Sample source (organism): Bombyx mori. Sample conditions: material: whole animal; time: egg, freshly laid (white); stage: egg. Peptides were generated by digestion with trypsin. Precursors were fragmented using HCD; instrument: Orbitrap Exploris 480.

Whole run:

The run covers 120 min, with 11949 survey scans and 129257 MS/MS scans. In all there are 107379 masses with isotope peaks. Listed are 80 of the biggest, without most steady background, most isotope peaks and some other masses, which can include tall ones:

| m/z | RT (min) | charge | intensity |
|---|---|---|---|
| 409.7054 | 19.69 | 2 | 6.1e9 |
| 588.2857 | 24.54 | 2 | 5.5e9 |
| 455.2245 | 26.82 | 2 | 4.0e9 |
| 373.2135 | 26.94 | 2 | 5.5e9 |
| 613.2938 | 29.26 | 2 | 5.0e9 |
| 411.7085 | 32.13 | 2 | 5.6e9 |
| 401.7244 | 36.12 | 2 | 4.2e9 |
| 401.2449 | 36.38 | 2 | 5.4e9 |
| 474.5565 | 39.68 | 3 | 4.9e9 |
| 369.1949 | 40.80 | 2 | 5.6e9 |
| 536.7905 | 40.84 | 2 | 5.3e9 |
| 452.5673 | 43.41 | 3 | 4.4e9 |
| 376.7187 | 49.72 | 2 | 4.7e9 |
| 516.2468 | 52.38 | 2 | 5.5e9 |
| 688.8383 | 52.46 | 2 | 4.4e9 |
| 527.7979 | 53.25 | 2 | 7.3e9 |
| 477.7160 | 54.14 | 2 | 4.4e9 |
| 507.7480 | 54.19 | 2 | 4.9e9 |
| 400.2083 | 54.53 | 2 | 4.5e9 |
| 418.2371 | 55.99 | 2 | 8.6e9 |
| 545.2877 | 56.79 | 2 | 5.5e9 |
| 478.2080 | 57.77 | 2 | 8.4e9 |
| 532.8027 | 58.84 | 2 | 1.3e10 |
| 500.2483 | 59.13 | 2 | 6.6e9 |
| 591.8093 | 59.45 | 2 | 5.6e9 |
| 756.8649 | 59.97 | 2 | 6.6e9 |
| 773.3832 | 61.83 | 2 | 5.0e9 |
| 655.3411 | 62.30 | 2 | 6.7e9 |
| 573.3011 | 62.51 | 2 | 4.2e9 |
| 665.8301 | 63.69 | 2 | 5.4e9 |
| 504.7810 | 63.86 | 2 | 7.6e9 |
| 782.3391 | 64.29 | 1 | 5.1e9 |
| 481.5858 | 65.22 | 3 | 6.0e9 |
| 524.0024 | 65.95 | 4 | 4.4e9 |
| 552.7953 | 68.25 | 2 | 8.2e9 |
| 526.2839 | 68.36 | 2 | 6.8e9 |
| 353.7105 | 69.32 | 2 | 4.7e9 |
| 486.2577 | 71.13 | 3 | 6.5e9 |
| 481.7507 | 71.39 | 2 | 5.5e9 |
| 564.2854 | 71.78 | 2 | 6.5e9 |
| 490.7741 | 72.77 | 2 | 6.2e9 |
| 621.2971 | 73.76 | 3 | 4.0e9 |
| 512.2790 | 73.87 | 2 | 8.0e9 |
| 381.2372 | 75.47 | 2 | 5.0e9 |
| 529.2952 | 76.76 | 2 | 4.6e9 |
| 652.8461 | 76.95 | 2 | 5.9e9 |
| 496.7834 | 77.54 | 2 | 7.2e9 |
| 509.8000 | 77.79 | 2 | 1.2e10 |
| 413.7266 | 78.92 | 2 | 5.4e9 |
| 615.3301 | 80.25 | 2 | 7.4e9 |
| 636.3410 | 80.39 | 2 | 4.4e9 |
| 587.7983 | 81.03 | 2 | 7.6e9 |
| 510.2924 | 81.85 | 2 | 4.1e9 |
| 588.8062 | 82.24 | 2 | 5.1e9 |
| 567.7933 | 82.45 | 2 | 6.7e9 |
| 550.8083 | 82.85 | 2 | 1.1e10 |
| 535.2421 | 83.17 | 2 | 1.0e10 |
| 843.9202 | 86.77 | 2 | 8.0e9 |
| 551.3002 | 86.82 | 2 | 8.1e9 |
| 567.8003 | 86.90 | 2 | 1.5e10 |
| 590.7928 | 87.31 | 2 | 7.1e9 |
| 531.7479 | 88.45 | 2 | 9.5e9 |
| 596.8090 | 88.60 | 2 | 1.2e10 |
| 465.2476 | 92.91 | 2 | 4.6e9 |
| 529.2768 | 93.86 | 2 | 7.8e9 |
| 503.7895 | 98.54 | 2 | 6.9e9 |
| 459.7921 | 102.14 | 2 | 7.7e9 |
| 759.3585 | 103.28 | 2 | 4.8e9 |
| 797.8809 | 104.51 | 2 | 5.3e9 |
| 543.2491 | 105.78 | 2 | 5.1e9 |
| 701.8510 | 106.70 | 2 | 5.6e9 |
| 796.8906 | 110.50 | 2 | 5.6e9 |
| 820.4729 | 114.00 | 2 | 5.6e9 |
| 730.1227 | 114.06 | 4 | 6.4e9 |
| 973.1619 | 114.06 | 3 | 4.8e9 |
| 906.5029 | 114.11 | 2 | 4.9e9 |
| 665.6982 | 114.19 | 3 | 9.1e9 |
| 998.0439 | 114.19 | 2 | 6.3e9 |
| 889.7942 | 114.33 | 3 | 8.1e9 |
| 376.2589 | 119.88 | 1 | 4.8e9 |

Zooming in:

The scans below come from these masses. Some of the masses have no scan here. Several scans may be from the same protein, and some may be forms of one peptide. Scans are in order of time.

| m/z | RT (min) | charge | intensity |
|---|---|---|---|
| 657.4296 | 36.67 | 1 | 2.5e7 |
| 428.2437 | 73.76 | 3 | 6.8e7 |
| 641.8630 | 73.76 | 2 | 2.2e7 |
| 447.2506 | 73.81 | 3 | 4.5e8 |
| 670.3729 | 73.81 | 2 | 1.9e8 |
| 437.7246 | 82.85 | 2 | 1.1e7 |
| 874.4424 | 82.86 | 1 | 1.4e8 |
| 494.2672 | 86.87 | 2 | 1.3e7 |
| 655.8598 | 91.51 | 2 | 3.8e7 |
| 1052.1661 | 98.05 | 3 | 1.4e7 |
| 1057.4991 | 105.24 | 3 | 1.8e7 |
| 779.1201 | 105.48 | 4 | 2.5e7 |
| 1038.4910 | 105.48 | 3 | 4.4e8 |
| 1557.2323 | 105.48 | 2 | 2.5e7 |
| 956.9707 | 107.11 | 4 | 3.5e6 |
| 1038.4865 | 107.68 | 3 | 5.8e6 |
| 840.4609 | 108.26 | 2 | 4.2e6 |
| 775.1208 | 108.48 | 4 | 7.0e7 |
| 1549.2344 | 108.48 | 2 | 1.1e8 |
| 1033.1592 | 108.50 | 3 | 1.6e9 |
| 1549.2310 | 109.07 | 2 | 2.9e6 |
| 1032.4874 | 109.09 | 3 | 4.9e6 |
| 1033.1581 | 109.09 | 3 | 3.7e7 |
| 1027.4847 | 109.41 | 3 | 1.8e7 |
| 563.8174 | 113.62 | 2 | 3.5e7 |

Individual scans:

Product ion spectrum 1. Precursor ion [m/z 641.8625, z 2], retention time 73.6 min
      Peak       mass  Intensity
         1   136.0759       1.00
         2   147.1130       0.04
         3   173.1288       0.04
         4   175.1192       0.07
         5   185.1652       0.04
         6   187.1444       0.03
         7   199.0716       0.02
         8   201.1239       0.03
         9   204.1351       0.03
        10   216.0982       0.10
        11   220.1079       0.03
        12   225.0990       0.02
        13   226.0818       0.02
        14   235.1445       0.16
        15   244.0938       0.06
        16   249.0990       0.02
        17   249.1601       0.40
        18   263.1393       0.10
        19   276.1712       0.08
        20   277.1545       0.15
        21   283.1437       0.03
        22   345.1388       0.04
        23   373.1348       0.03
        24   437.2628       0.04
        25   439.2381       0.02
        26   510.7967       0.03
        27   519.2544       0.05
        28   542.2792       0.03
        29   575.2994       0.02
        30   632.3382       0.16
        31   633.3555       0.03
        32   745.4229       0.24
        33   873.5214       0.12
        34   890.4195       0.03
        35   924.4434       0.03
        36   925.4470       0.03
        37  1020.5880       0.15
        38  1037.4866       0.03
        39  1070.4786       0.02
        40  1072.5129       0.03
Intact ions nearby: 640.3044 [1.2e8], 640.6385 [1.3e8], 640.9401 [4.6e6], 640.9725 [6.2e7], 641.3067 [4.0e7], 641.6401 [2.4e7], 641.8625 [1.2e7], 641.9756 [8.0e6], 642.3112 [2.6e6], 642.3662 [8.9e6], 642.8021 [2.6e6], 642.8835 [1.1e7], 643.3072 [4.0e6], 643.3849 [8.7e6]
Leading candidate: VYFKILNTER 0.99
Source protein: Low molecular mass lipoprotein 3 (LP3, Q00802) (or a close relative)
Peaks accounted for:
* 136.0759 = imm(Y)
* 745.4229 = y6
* 632.3382 = y5
* 235.1445 = a2
* 1020.5880 = y8
* 873.5214 = y7
* 216.0982 = int NT
* 263.1393 = b2
* 276.1712 = int FK
* 175.1192 = y1
* 519.2544 = y4
* 437.2628 = y7(2+)
* 345.1388 = int NTE
* 633.3555 = precursor-NH3(2+)
* 510.7967 = y8(2+)
* 439.2381 = int YFK

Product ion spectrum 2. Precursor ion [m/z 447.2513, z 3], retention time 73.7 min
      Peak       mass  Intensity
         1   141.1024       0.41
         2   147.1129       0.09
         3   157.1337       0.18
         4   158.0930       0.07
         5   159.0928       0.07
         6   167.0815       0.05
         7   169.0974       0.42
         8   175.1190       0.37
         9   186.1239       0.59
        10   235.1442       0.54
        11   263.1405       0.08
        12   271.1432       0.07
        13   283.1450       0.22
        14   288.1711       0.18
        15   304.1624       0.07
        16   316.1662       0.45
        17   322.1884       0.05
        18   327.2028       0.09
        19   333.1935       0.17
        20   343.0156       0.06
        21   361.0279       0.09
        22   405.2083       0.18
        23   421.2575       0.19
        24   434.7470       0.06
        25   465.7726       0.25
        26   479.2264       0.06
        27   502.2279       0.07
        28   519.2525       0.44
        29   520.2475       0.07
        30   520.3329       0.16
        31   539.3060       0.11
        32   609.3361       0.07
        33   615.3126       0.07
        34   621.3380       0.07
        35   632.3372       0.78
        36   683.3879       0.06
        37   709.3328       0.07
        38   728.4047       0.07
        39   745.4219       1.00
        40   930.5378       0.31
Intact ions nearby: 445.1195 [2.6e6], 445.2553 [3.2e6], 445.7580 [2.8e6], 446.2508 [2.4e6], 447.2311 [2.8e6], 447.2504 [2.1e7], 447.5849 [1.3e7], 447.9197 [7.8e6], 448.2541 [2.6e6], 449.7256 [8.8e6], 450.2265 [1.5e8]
Relative to scan 1, this peptide measures about 57.02 Da heavier. The peaks in common include that scan's b2, y1, y4, y5 and y6. Shifted by that mass, divided by the ion's charge: scan 1's y7 to 930.5378, y7(2+) to 465.7726, y8(2+) to 539.3060.
Leading candidate: VYFK(+57.02)ILNTER 0.90
Source protein: Low molecular mass lipoprotein 3 (LP3, Q00802) (or a close relative)
Peaks accounted for:
* 745.4219 = y6
* 632.3372 = y5
* 235.1442 = a2
* 519.2525 = y4
* 175.1190 = y1
* 930.5378 = y7
* 465.7726 = y7(2+)
* 405.2083 = y3
* 333.1935 = int FK(+57.02)
* 539.3060 = y8(2+)
* 263.1405 = b2
* 502.2279 = y4-NH3
* 158.0930 = y1-NH3
* 615.3126 = y5-NH3
* 304.1624 = y2
* 609.3361 = int YFK(+57.02)I

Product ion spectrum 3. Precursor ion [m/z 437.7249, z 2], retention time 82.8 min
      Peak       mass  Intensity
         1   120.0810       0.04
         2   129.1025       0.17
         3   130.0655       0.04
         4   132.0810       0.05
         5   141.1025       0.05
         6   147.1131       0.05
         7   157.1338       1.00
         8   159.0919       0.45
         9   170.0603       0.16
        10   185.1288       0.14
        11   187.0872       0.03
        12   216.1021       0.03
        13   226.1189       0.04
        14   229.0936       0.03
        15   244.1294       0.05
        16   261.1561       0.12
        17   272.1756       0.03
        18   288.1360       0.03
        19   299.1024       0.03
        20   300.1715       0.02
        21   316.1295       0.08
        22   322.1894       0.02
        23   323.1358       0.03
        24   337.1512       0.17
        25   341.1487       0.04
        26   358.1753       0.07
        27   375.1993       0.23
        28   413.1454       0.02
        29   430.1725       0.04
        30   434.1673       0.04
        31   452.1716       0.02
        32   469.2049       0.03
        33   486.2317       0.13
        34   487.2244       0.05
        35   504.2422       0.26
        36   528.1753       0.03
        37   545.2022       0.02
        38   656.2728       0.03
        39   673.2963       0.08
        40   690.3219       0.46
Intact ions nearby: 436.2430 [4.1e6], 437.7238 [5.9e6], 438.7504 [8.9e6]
Leading candidate: ALWENNK 0.99
Source protein: Low molecular mass lipoprotein 3 (LP3, Q00802) (or a close relative)
Peaks accounted for:
* 157.1338 = a2
* 690.3219 = y5
* 159.0919 = imm(W)
* 504.2422 = y4
* 375.1993 = y3
* 129.1025 = y1-H2O
* 337.1512 = y5-NH3(2+)
* 185.1288 = b2
* 486.2317 = y4-H2O
* 261.1561 = y2
* 316.1295 = int WE
* 673.2963 = y5-NH3
* 358.1753 = y3-NH3
* 147.1131 = y1
* 244.1294 = y2-NH3
* 430.1725 = int WEN
* 229.0936 = int NN
* 288.1360 = int WE-CO
* 272.1756 = int LW-CO
* 300.1715 = int LW

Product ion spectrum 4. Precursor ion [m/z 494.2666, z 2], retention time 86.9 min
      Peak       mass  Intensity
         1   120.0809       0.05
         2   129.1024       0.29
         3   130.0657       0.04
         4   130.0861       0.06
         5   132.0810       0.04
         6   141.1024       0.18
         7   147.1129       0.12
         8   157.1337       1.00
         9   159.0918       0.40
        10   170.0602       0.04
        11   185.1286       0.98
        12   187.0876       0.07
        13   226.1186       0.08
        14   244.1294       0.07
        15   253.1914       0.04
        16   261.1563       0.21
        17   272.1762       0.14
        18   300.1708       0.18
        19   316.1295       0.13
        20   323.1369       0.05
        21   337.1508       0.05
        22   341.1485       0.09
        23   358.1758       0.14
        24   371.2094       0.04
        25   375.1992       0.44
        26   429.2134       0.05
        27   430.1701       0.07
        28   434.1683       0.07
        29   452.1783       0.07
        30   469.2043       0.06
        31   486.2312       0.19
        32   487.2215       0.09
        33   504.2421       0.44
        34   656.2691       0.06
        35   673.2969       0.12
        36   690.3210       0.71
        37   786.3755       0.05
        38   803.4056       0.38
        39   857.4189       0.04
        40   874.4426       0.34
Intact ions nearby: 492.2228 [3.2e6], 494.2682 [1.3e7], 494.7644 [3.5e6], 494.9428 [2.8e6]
Relative to scan 3, this peptide measures about 113.08 Da heavier. Recurring here: scan 3's y1, y2, y3, y4 and y5.
Leading candidate: IALWENNK 0.99
Source protein: Low molecular mass lipoprotein 3 (LP3, Q00802) (or a close relative)
Peaks accounted for:
* 157.1337 = a2
* 185.1286 = b2
* 690.3210 = y5
* 504.2421 = y4
* 375.1992 = y3
* 159.0918 = imm(W)
* 803.4056 = y6
* 874.4426 = y7
* 129.1024 = y1-H2O
* 261.1563 = y2
* 486.2312 = y4-H2O
* 300.1708 = int LW
* 358.1758 = y3-NH3
* 272.1762 = int LW-CO
* 316.1295 = int WE
* 673.2969 = y5-NH3
* 147.1129 = y1
* 430.1701 = int WEN
* 244.1294 = y2-NH3
* 130.0861 = y1-NH3
* 786.3755 = y6-NH3
* 429.2134 = y7-NH3(2+)
* 337.1508 = y5-NH3(2+)
* 857.4189 = y7-NH3
* 371.2094 = int ALW

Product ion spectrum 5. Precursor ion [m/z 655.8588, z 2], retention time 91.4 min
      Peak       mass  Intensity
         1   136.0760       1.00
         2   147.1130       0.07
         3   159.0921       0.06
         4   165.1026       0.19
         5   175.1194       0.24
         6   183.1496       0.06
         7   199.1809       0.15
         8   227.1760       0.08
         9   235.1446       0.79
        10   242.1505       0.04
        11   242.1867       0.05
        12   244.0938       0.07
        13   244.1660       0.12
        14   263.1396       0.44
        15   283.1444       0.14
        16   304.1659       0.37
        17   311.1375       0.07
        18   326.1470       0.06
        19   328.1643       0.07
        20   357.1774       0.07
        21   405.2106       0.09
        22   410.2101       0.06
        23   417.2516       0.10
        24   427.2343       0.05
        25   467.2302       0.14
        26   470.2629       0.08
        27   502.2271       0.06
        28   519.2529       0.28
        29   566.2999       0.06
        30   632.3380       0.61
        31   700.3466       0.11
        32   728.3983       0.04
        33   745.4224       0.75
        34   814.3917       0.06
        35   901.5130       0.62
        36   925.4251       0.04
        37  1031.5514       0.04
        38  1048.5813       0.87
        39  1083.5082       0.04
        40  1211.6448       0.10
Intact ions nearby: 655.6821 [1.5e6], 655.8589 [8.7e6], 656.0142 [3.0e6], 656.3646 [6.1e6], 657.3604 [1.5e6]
Compared with scan 1, the neutral mass is about 27.99 Da heavier. Recurring here: scan 1's b2, y1, y4, y5 and y6. Shifted by that mass: that scan's y7 to 901.5130, y8 to 1048.5813.
Leading candidate: VYFK(+27.99)ILNTER 0.90
Source protein: Low molecular mass lipoprotein 3 (LP3, Q00802) (or a close relative)
Peaks accounted for:
* 136.0760 = imm(Y)
* 1048.5813 = y8
* 235.1446 = a2
* 745.4224 = y6
* 901.5130 = y7
* 632.3380 = y5
* 263.1396 = b2
* 304.1659 = y2
* 519.2529 = y4
* 175.1194 = y1
* 199.1809 = int IL-CO
* 467.2302 = int YFK(+27.99)
* 283.1444 = int YF-CO
* 417.2516 = int FK(+27.99)I
* 1211.6448 = y9
* 405.2106 = y3
* 227.1760 = int IL
* 311.1375 = int YF
* 566.2999 = b4
* 410.2101 = b3
* 502.2271 = y4-NH3
* 728.3983 = y6-NH3
* 1031.5514 = y8-NH3

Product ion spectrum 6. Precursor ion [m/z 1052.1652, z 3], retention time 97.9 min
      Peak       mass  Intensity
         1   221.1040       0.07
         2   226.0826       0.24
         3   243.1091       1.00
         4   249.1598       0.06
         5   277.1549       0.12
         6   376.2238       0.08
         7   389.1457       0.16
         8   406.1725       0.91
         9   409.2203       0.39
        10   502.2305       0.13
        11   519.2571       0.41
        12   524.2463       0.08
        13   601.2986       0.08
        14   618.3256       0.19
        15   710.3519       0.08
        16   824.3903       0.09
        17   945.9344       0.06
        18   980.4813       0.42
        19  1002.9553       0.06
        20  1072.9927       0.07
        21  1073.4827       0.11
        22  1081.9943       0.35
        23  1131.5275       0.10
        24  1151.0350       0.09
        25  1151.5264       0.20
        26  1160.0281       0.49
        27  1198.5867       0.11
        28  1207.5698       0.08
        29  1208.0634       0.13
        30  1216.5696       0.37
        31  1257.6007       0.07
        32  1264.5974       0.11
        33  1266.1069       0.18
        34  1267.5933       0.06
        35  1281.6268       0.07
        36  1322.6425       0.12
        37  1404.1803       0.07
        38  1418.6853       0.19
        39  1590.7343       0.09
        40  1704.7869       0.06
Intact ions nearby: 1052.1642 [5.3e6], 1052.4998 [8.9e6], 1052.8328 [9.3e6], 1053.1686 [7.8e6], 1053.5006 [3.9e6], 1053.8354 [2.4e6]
Leading candidate: unidentified

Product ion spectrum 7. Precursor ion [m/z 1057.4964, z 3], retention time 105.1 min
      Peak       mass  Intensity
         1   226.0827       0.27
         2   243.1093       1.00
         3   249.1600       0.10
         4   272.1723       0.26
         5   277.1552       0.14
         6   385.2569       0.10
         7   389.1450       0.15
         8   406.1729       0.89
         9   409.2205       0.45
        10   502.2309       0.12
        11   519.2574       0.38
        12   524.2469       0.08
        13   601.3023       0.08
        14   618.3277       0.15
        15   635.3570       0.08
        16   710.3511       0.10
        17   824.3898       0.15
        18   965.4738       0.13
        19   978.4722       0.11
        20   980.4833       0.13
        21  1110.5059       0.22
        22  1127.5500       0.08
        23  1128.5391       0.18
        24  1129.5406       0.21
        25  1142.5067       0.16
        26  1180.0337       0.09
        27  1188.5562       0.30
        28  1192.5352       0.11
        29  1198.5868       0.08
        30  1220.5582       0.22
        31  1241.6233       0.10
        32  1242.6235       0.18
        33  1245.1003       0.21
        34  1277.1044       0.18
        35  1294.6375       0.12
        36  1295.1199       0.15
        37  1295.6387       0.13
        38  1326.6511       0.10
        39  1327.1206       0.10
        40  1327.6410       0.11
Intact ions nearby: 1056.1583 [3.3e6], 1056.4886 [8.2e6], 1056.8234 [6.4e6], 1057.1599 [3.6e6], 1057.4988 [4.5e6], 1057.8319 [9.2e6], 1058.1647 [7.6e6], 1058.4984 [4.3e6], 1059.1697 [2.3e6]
Leading candidate: NQYLVLGVGTNWNGDH(+57.02)M(+15.99)AFGVNSVDSFR 0.30
Source protein: Low molecular mass lipoprotein 3 (LP3, Q00802) (or a close relative), if the peptide is right
Peaks accounted for:
* 243.1093 = b2
* 406.1729 = b3
* 409.2205 = y3
* 519.2574 = b4
* 226.0827 = b2-NH3
* 1110.5059 = y20-CH4SO(2+)
* 1142.5067 = y20(2+)
* 618.3277 = b5
* 824.3898 = y7
* 389.1450 = b3-NH3
* 277.1552 = int YL
* 980.4833 = y9
* 502.2309 = b4-NH3
* 249.1600 = int YL-CO
* 710.3511 = y6
* 1198.5868 = y11
* 1127.5500 = y10
* 524.2469 = y4
* 601.3023 = b5-NH3

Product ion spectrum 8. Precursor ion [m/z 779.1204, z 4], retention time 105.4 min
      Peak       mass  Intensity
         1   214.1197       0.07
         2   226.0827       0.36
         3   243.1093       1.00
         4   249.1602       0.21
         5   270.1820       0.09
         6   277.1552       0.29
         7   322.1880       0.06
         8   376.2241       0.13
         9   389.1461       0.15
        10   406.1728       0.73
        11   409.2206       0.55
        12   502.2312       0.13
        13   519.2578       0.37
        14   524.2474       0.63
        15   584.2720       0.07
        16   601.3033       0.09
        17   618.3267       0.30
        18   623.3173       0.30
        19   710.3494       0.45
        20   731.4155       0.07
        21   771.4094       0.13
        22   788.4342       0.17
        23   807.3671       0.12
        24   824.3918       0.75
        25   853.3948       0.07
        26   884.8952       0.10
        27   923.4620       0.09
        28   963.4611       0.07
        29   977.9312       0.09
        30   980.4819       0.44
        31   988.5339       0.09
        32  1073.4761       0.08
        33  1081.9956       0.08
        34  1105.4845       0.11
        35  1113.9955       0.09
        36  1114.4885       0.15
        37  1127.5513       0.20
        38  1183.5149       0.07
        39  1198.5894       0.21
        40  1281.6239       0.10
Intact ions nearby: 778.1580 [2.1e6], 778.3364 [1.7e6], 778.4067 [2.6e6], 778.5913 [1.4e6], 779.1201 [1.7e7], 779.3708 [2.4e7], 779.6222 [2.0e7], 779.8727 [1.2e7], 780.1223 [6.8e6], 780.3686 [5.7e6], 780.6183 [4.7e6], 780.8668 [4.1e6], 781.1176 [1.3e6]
Leading candidate: NQYLVLGVGTNWNGDHM(+15.99)AFGVNSVDSFR 0.99
Source protein: Low molecular mass lipoprotein 3 (LP3, Q00802) (or a close relative)
Peaks accounted for:
* 243.1093 = b2
* 824.3918 = y7
* 406.1728 = b3
* 524.2474 = y4
* 409.2206 = y3
* 710.3494 = y6
* 980.4819 = y9
* 519.2578 = b4
* 226.0827 = b2-NH3
* 618.3267 = b5
* 623.3173 = y5
* 277.1552 = int YL
* 1198.5894 = y11
* 249.1602 = int YL-CO
* 1127.5513 = y10
* 788.4342 = b7
* 1114.4885 = y20(2+) 13C
* 389.1461 = b3-NH3
* 771.4094 = b7-NH3
* 502.2312 = b4-NH3
* 376.2241 = int YLV
* 807.3671 = y7-NH3
* 1105.4845 = y20-NH3(2+)
* 884.8952 = y16(2+)
* 1281.6239 = y12-CH4SO
* 601.3033 = b5-NH3
* 1113.9955 = y20(2+)
* 923.4620 = y8
* 270.1820 = int VLG
* 977.9312 = y17(2+)
* 1081.9956 = y20-CH4SO(2+)
* 214.1197 = int VN
* 963.4611 = y9-NH3
* 1183.5149 = y22-NH3(2+)
* 731.4155 = b6
* 322.1880 = y2

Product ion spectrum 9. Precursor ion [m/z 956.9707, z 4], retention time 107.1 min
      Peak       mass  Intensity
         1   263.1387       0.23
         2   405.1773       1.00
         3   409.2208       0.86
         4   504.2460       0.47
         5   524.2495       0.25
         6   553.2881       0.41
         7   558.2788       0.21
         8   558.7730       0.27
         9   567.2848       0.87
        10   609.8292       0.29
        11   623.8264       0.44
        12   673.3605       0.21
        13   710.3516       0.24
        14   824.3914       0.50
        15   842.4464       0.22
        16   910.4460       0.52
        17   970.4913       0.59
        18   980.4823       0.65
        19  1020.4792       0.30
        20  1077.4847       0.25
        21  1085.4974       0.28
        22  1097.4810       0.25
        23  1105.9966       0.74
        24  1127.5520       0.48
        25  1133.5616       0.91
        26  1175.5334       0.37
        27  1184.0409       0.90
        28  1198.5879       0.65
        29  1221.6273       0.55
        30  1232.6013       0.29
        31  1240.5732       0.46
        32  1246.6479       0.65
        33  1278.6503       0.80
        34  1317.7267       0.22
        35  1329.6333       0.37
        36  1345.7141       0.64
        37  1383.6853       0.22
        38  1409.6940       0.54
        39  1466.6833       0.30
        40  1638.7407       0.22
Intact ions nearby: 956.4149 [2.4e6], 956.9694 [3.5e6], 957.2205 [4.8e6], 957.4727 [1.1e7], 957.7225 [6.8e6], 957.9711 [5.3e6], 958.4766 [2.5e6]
Relative to scan 8, the neutral mass is about 711.40 Da heavier. Recurring here: that scan's y3, y4, y6, y7, y9, y10 and y11. Moved by the same mass, divided by the ion's charge: that scan's y16(2+) to 1240.5732 (y23(2+) here).
Leading candidate: ILNTERN(+0.98)QYLVLGVGTNWNGDHMAFGVNSVDSFR 0.60 / ILN(+0.98)TERNQYLVLGVGTNWNGDHMAFGVNSVDSFR 0.35
Source protein: Low molecular mass lipoprotein 3 (LP3, Q00802) (or a close relative)
Fragments explained for the leading candidate:
* 1133.5616 = b9
* 1184.0409 = y22(2+)
* 567.2848 = b9(2+)
* 409.2208 = y3
* 1105.9966 = y20(2+)
* 1246.6479 = b10
* 980.4823 = y9
* 1198.5879 = y11
* 1345.7141 = b11
* 970.4913 = b8
* 824.3914 = y7
* 1127.5520 = y10
* 1240.5732 = y23(2+)
* 623.8264 = b10(2+)
* 1329.6333 = y12
* 1175.5334 = y22-NH3(2+)
* 1466.6833 = y13
* 558.7730 = b9-NH3(2+)
* 524.2495 = y4
* 1097.4810 = y20-NH3(2+)
* 1077.4847 = y19(2+)
* 710.3516 = y6
* 1317.7267 = a11
* 1638.7407 = y15
* 842.4464 = b7
* 558.2788 = b9-H2O(2+)
* 673.3605 = b11(2+)

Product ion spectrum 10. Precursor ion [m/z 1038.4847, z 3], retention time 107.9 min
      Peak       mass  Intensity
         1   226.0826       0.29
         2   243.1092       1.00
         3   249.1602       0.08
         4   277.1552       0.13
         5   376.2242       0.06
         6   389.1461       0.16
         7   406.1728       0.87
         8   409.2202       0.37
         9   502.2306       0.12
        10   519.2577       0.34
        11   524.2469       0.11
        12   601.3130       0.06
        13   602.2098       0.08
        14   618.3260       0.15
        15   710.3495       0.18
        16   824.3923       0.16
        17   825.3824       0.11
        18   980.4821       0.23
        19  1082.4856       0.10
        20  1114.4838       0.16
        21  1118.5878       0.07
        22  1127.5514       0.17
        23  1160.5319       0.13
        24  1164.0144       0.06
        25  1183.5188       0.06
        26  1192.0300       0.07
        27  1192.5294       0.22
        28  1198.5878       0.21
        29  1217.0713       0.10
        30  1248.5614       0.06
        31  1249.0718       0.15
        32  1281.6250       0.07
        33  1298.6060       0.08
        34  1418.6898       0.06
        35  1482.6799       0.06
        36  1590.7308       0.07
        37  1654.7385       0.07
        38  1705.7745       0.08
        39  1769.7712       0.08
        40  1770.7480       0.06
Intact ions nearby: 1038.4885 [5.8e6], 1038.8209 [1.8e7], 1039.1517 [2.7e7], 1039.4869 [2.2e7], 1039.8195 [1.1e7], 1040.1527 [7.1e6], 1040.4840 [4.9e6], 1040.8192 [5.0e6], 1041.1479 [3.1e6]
Same neutral mass as scan 8, in a different charge state, but 2 min later. The peaks in common include that scan's b5, y3, y4, y6, y7, y9, y10 and y11.
Leading candidate: NQYLVLGVGTNWNGDHM(+15.99)AFGVNSVDSFR 0.90
Source protein: Low molecular mass lipoprotein 3 (LP3, Q00802) (or a close relative)
Peaks accounted for:
* 243.1092 = b2
* 406.1728 = b3
* 409.2202 = y3
* 519.2577 = b4
* 226.0826 = b2-NH3
* 980.4821 = y9
* 1198.5878 = y11
* 710.3495 = y6
* 1127.5514 = y10
* 824.3923 = y7
* 389.1461 = b3-NH3
* 618.3260 = b5
* 277.1552 = int YL
* 502.2306 = b4-NH3
* 524.2469 = y4
* 249.1602 = int YL-CO
* 1281.6250 = y12-CH4SO
* 1590.7308 = y15-CH4SO
* 1192.0300 = y22(2+)
* 1654.7385 = y15
* 1418.6898 = y13-CH4SO
* 376.2242 = int YLV
* 1183.5188 = y22-NH3(2+)
* 1482.6799 = y13

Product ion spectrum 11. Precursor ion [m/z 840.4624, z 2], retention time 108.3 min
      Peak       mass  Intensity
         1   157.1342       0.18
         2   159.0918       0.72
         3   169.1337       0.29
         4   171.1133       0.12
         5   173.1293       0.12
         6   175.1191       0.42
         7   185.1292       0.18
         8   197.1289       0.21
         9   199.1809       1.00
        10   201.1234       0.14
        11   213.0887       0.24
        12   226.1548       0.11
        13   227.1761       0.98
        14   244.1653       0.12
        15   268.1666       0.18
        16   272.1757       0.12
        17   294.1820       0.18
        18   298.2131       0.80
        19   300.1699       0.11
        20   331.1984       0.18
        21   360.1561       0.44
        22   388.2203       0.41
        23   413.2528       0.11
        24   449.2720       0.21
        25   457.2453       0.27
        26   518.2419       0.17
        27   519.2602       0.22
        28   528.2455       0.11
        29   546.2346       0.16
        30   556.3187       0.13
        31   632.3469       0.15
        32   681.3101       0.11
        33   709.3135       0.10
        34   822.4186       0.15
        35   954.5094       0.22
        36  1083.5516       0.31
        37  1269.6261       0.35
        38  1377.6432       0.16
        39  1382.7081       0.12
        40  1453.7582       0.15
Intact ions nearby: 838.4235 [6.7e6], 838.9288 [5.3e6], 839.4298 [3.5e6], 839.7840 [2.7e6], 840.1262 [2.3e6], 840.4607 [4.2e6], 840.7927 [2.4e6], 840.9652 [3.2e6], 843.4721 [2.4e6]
Leading candidate: LIALWENNK(+42.01)VYFK 0.90
Source protein: Low molecular mass lipoprotein 3 (LP3, Q00802) (or a close relative)
Peaks accounted for:
* 199.1809 = a2
* 227.1761 = b2
* 298.2131 = b3
* 159.0918 = imm(W)
* 1269.6261 = y9
* 1083.5516 = y8
* 457.2453 = y3
* 954.5094 = b8
* 185.1292 = int IA
* 294.1820 = y2
* 157.1342 = int IA-CO
* 1453.7582 = y11
* 556.3187 = y4
* 1382.7081 = y10
* 272.1757 = int LW-CO
* 528.2455 = int ENNK(+42.01)
* 300.1699 = int LW

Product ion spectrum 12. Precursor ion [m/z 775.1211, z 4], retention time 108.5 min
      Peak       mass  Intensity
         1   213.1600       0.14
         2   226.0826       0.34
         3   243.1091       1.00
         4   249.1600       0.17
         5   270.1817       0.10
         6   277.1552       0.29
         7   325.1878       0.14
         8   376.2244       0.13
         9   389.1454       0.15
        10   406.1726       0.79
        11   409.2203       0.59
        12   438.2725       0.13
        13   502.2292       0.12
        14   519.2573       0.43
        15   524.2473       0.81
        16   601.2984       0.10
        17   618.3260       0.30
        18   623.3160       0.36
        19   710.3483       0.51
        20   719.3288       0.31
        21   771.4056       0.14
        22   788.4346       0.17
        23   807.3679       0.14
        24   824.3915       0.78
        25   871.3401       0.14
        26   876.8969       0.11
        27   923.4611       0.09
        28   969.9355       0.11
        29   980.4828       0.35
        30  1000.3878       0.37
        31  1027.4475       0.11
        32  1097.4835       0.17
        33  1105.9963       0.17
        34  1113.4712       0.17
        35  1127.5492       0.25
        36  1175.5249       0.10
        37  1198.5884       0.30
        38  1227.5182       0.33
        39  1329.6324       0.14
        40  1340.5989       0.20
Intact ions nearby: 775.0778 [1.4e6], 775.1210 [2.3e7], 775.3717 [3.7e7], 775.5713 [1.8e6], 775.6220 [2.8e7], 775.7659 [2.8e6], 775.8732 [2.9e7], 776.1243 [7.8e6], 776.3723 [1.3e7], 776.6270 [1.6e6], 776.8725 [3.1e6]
Compared with scan 10, this peptide measures about 15.98 Da lighter. Recurring here: scan 10's b5, y3, y4, y6, y7, y9, y10 and y11.
Leading candidate: NQYLVLGVGTNWNGDHMAFGVNSVDSFR 0.99
Source protein: Low molecular mass lipoprotein 3 (LP3, Q00802) (or a close relative)
Peaks accounted for:
* 243.1091 = b2
* 524.2473 = y4
* 406.1726 = b3
* 824.3915 = y7
* 409.2203 = y3
* 710.3483 = y6
* 519.2573 = b4
* 623.3160 = y5
* 980.4828 = y9
* 226.0826 = b2-NH3
* 618.3260 = b5
* 1198.5884 = y11
* 277.1552 = int YL
* 1127.5492 = y10
* 249.1600 = int YL-CO
* 1105.9963 = y20(2+)
* 788.4346 = b7
* 1097.4835 = y20-NH3(2+)
* 389.1454 = b3-NH3
* 1329.6324 = y12
* 213.1600 = int LV
* 807.3679 = y7-NH3
* 771.4056 = b7-NH3
* 376.2244 = int YLV
* 502.2292 = b4-NH3
* 876.8969 = y16(2+)
* 969.9355 = y17(2+)
* 601.2984 = b5-NH3
* 270.1817 = int VLG
* 1175.5249 = y22-NH3(2+)
* 923.4611 = y8

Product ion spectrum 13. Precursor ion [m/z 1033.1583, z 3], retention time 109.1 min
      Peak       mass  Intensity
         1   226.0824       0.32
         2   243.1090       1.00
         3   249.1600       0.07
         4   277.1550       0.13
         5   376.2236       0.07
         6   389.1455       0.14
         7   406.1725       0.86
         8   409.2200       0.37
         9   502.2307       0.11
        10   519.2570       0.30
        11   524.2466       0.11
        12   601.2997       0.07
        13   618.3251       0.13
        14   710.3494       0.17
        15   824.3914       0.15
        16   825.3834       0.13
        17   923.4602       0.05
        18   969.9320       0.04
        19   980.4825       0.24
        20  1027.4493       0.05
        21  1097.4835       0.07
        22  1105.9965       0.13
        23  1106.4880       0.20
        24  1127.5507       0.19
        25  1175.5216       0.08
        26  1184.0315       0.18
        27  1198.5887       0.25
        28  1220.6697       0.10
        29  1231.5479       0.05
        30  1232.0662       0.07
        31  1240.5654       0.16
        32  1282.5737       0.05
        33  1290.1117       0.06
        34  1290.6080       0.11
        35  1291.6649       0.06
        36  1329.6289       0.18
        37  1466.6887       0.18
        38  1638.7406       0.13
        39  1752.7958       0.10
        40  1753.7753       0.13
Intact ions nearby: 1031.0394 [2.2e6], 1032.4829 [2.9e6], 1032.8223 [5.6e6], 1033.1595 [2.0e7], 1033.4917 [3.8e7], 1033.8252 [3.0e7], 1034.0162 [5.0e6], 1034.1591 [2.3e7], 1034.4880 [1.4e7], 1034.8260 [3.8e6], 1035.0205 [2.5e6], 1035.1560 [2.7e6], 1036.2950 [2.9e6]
Same neutral mass as scan 12, in a different charge state. The peaks in common include scan 12's y7, y8, y9, y10, y11, y12, y17(2+) and y20(2+).
Leading candidate: NQYLVLGVGTNWNGDHMAFGVNSVDSFR 0.99
Source protein: Low molecular mass lipoprotein 3 (LP3, Q00802) (or a close relative)
Peaks accounted for:
* 243.1090 = b2
* 406.1725 = b3
* 409.2200 = y3
* 226.0824 = b2-NH3
* 519.2570 = b4
* 1198.5887 = y11
* 980.4825 = y9
* 1127.5507 = y10
* 1184.0315 = y22(2+)
* 1466.6887 = y13
* 1329.6289 = y12
* 710.3494 = y6
* 824.3914 = y7
* 389.1455 = b3-NH3
* 277.1550 = int YL
* 1638.7406 = y15
* 618.3251 = b5
* 1105.9965 = y20(2+)
* 524.2466 = y4
* 1290.6080 = y24(2+) 13C
* 502.2307 = b4-NH3
* 1175.5216 = y22-NH3(2+)
* 601.2997 = b5-NH3
* 1232.0662 = y23-NH3(2+)
* 376.2236 = int YLV
* 1097.4835 = y20-NH3(2+)
* 249.1600 = int YL-CO
* 1290.1117 = y24(2+)
* 923.4602 = y8
* 969.9320 = y17(2+)

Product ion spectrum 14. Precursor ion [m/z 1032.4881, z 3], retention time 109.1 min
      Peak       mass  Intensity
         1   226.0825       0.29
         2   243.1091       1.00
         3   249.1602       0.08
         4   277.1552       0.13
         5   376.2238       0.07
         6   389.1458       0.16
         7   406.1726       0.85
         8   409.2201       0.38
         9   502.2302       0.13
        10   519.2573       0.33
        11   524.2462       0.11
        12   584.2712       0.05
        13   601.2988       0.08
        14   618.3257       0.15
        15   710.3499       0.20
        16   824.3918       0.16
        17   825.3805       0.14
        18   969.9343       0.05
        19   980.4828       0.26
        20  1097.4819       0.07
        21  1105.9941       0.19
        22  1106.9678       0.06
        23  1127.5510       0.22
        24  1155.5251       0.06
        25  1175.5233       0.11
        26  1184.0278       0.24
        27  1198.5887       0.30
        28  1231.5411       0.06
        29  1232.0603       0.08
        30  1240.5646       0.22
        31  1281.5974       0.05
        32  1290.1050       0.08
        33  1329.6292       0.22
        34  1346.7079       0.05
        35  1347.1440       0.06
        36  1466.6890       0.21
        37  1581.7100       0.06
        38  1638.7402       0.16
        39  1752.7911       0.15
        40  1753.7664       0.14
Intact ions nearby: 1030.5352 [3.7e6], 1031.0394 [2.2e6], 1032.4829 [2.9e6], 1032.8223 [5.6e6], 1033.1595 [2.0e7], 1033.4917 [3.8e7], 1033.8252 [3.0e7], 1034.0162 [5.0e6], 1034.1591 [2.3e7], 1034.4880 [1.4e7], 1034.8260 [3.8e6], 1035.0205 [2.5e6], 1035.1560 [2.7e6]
Leading candidate: NQYLVLGVGT(-18.01)NW(+15.99)NGDHMAFGVNSVDSFR 0.40
Source protein: Low molecular mass lipoprotein 3 (LP3, Q00802) (or a close relative), if the peptide is right
Peaks accounted for:
* 243.1091 = b2
* 406.1726 = b3
* 409.2201 = y3
* 519.2573 = b4
* 1198.5887 = y11
* 226.0825 = b2-NH3
* 980.4828 = y9
* 1329.6292 = y12
* 1127.5510 = y10
* 1466.6890 = y13
* 710.3499 = y6
* 1638.7402 = y15
* 389.1458 = b3-NH3
* 824.3918 = y7
* 618.3257 = b5
* 1752.7911 = y16
* 277.1552 = int YL
* 502.2302 = b4-NH3
* 524.2462 = y4
* 249.1602 = int YL-CO
* 601.2988 = b5-NH3
* 376.2238 = int YLV
* 1581.7100 = y14

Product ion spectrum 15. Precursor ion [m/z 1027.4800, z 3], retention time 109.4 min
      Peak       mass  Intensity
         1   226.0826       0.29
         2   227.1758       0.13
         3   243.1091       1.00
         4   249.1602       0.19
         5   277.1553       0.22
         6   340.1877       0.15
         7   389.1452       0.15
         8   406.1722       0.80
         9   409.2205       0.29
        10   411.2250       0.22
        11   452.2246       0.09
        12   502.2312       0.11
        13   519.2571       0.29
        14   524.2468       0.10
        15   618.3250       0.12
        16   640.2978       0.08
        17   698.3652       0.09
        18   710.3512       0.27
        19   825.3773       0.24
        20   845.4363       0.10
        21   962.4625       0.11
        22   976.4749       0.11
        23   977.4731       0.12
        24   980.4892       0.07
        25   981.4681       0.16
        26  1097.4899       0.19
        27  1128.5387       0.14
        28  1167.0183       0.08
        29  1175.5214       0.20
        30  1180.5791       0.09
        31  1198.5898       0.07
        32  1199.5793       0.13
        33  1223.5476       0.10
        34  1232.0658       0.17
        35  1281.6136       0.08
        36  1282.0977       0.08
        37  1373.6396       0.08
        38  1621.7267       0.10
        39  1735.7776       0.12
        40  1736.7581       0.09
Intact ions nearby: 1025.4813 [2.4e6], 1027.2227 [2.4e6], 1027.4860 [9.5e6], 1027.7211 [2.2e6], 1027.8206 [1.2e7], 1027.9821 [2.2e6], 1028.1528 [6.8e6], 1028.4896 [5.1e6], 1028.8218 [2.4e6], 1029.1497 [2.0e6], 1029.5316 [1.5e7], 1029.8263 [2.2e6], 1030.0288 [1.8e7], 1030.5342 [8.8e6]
Leading candidate: none found

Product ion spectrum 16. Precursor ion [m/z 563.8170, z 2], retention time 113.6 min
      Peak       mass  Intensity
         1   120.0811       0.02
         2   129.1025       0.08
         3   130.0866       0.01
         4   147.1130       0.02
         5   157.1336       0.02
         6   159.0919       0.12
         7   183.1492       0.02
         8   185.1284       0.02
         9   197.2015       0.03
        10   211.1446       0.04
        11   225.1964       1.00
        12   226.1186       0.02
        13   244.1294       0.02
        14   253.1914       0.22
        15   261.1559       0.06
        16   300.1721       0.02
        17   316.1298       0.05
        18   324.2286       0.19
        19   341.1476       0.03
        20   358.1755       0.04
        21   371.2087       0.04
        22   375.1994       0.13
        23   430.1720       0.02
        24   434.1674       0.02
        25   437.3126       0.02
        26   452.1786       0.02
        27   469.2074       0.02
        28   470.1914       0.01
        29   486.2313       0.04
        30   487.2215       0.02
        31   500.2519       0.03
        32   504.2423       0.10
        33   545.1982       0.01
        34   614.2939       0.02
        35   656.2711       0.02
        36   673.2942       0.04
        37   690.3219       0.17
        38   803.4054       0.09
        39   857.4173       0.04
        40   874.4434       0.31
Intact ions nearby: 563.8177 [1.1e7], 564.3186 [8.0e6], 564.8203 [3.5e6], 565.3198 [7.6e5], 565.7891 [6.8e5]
Against scan 4, this peptide measures about 139.10 Da heavier. Shared peaks include that scan's y1, y2, y3, y4, y5, y6 and y7. Shifted by that mass: scan 4's b2 to 324.2286 (b3 here).
Leading candidate: (+26.02)-LIALWENNK 0.85
Source protein: Low molecular mass lipoprotein 3 (LP3, Q00802) (or a close relative)
Peaks accounted for:
* 225.1964 = a2
* 874.4434 = y7
* 253.1914 = b2
* 324.2286 = b3
* 690.3219 = y5
* 375.1994 = y3
* 159.0919 = imm(W)
* 504.2423 = y4
* 803.4054 = y6
* 129.1025 = y1-H2O
* 261.1559 = y2
* 316.1298 = int WE
* 486.2313 = y4-H2O
* 358.1755 = y3-NH3
* 857.4173 = y7-NH3
* 371.2087 = int ALW
* 673.2942 = y5-NH3
* 500.2519 = int ALWE
* 147.1130 = y1
* 300.1721 = int LW
* 430.1720 = int WEN
* 244.1294 = y2-NH3
* 157.1336 = int IA-CO
* 437.3126 = b4
* 185.1284 = int IA
* 130.0866 = y1-NH3

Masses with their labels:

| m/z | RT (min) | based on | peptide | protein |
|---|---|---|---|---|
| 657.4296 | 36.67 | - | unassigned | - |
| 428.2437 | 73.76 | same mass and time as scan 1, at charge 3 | VYFKILNTER | LP3 (or a close relative) |
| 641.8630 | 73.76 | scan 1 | VYFKILNTER | LP3 (or a close relative) |
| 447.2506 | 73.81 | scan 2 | VYFK(+57.02)ILNTER | LP3 (or a close relative) |
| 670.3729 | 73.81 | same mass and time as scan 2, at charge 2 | VYFK(+57.02)ILNTER | LP3 (or a close relative) |
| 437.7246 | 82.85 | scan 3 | ALWENNK | LP3 (or a close relative) |
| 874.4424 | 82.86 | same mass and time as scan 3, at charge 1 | ALWENNK | LP3 (or a close relative) |
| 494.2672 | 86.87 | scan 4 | IALWENNK | LP3 (or a close relative) |
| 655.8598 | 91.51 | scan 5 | VYFK(+27.99)ILNTER | LP3 (or a close relative) |
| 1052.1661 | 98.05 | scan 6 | unassigned | - |
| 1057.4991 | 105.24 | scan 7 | NQYLVLGVGTNWNGDH(+57.02)M(+15.99)AFGVNSVDSFR (only a guess) | LP3 (or a close relative), if the peptide is right |
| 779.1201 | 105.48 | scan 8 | NQYLVLGVGTNWNGDHM(+15.99)AFGVNSVDSFR | LP3 (or a close relative) |
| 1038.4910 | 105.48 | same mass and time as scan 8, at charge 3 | NQYLVLGVGTNWNGDHM(+15.99)AFGVNSVDSFR | LP3 (or a close relative) |
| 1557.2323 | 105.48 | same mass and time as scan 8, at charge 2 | NQYLVLGVGTNWNGDHM(+15.99)AFGVNSVDSFR | LP3 (or a close relative) |
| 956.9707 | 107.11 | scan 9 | ILNTERN(+0.98)QYLVLGVGTNWNGDHMAFGVNSVDSFR (site uncertain) | LP3 (or a close relative) |
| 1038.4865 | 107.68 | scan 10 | NQYLVLGVGTNWNGDHM(+15.99)AFGVNSVDSFR | LP3 (or a close relative) |
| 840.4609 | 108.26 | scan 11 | LIALWENNK(+42.01)VYFK | LP3 (or a close relative) |
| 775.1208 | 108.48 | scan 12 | NQYLVLGVGTNWNGDHMAFGVNSVDSFR | LP3 (or a close relative) |
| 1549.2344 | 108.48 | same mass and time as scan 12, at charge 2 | NQYLVLGVGTNWNGDHMAFGVNSVDSFR | LP3 (or a close relative) |
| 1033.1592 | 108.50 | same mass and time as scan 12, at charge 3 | NQYLVLGVGTNWNGDHMAFGVNSVDSFR | LP3 (or a close relative) |
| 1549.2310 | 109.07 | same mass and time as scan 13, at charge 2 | NQYLVLGVGTNWNGDHMAFGVNSVDSFR | LP3 (or a close relative) |
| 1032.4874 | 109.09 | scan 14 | NQYLVLGVGT(-18.01)NW(+15.99)NGDHMAFGVNSVDSFR (only a guess) | LP3 (or a close relative), if the peptide is right |
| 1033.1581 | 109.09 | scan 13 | NQYLVLGVGTNWNGDHMAFGVNSVDSFR | LP3 (or a close relative) |
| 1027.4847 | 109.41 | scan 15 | unassigned | - |
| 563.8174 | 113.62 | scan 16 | (+26.02)-LIALWENNK | LP3 (or a close relative) |

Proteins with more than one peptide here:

- Scans 1, 2, 3, 4, 5, 8, 9, 10, 11, 12, 13 and 16: 7 peptides of Low molecular mass lipoprotein 3 (LP3, Q00802). These scans cover residues 148-194 of its 256 residues. Each could also come from a close relative. Scans 7 and 14 may belong here too.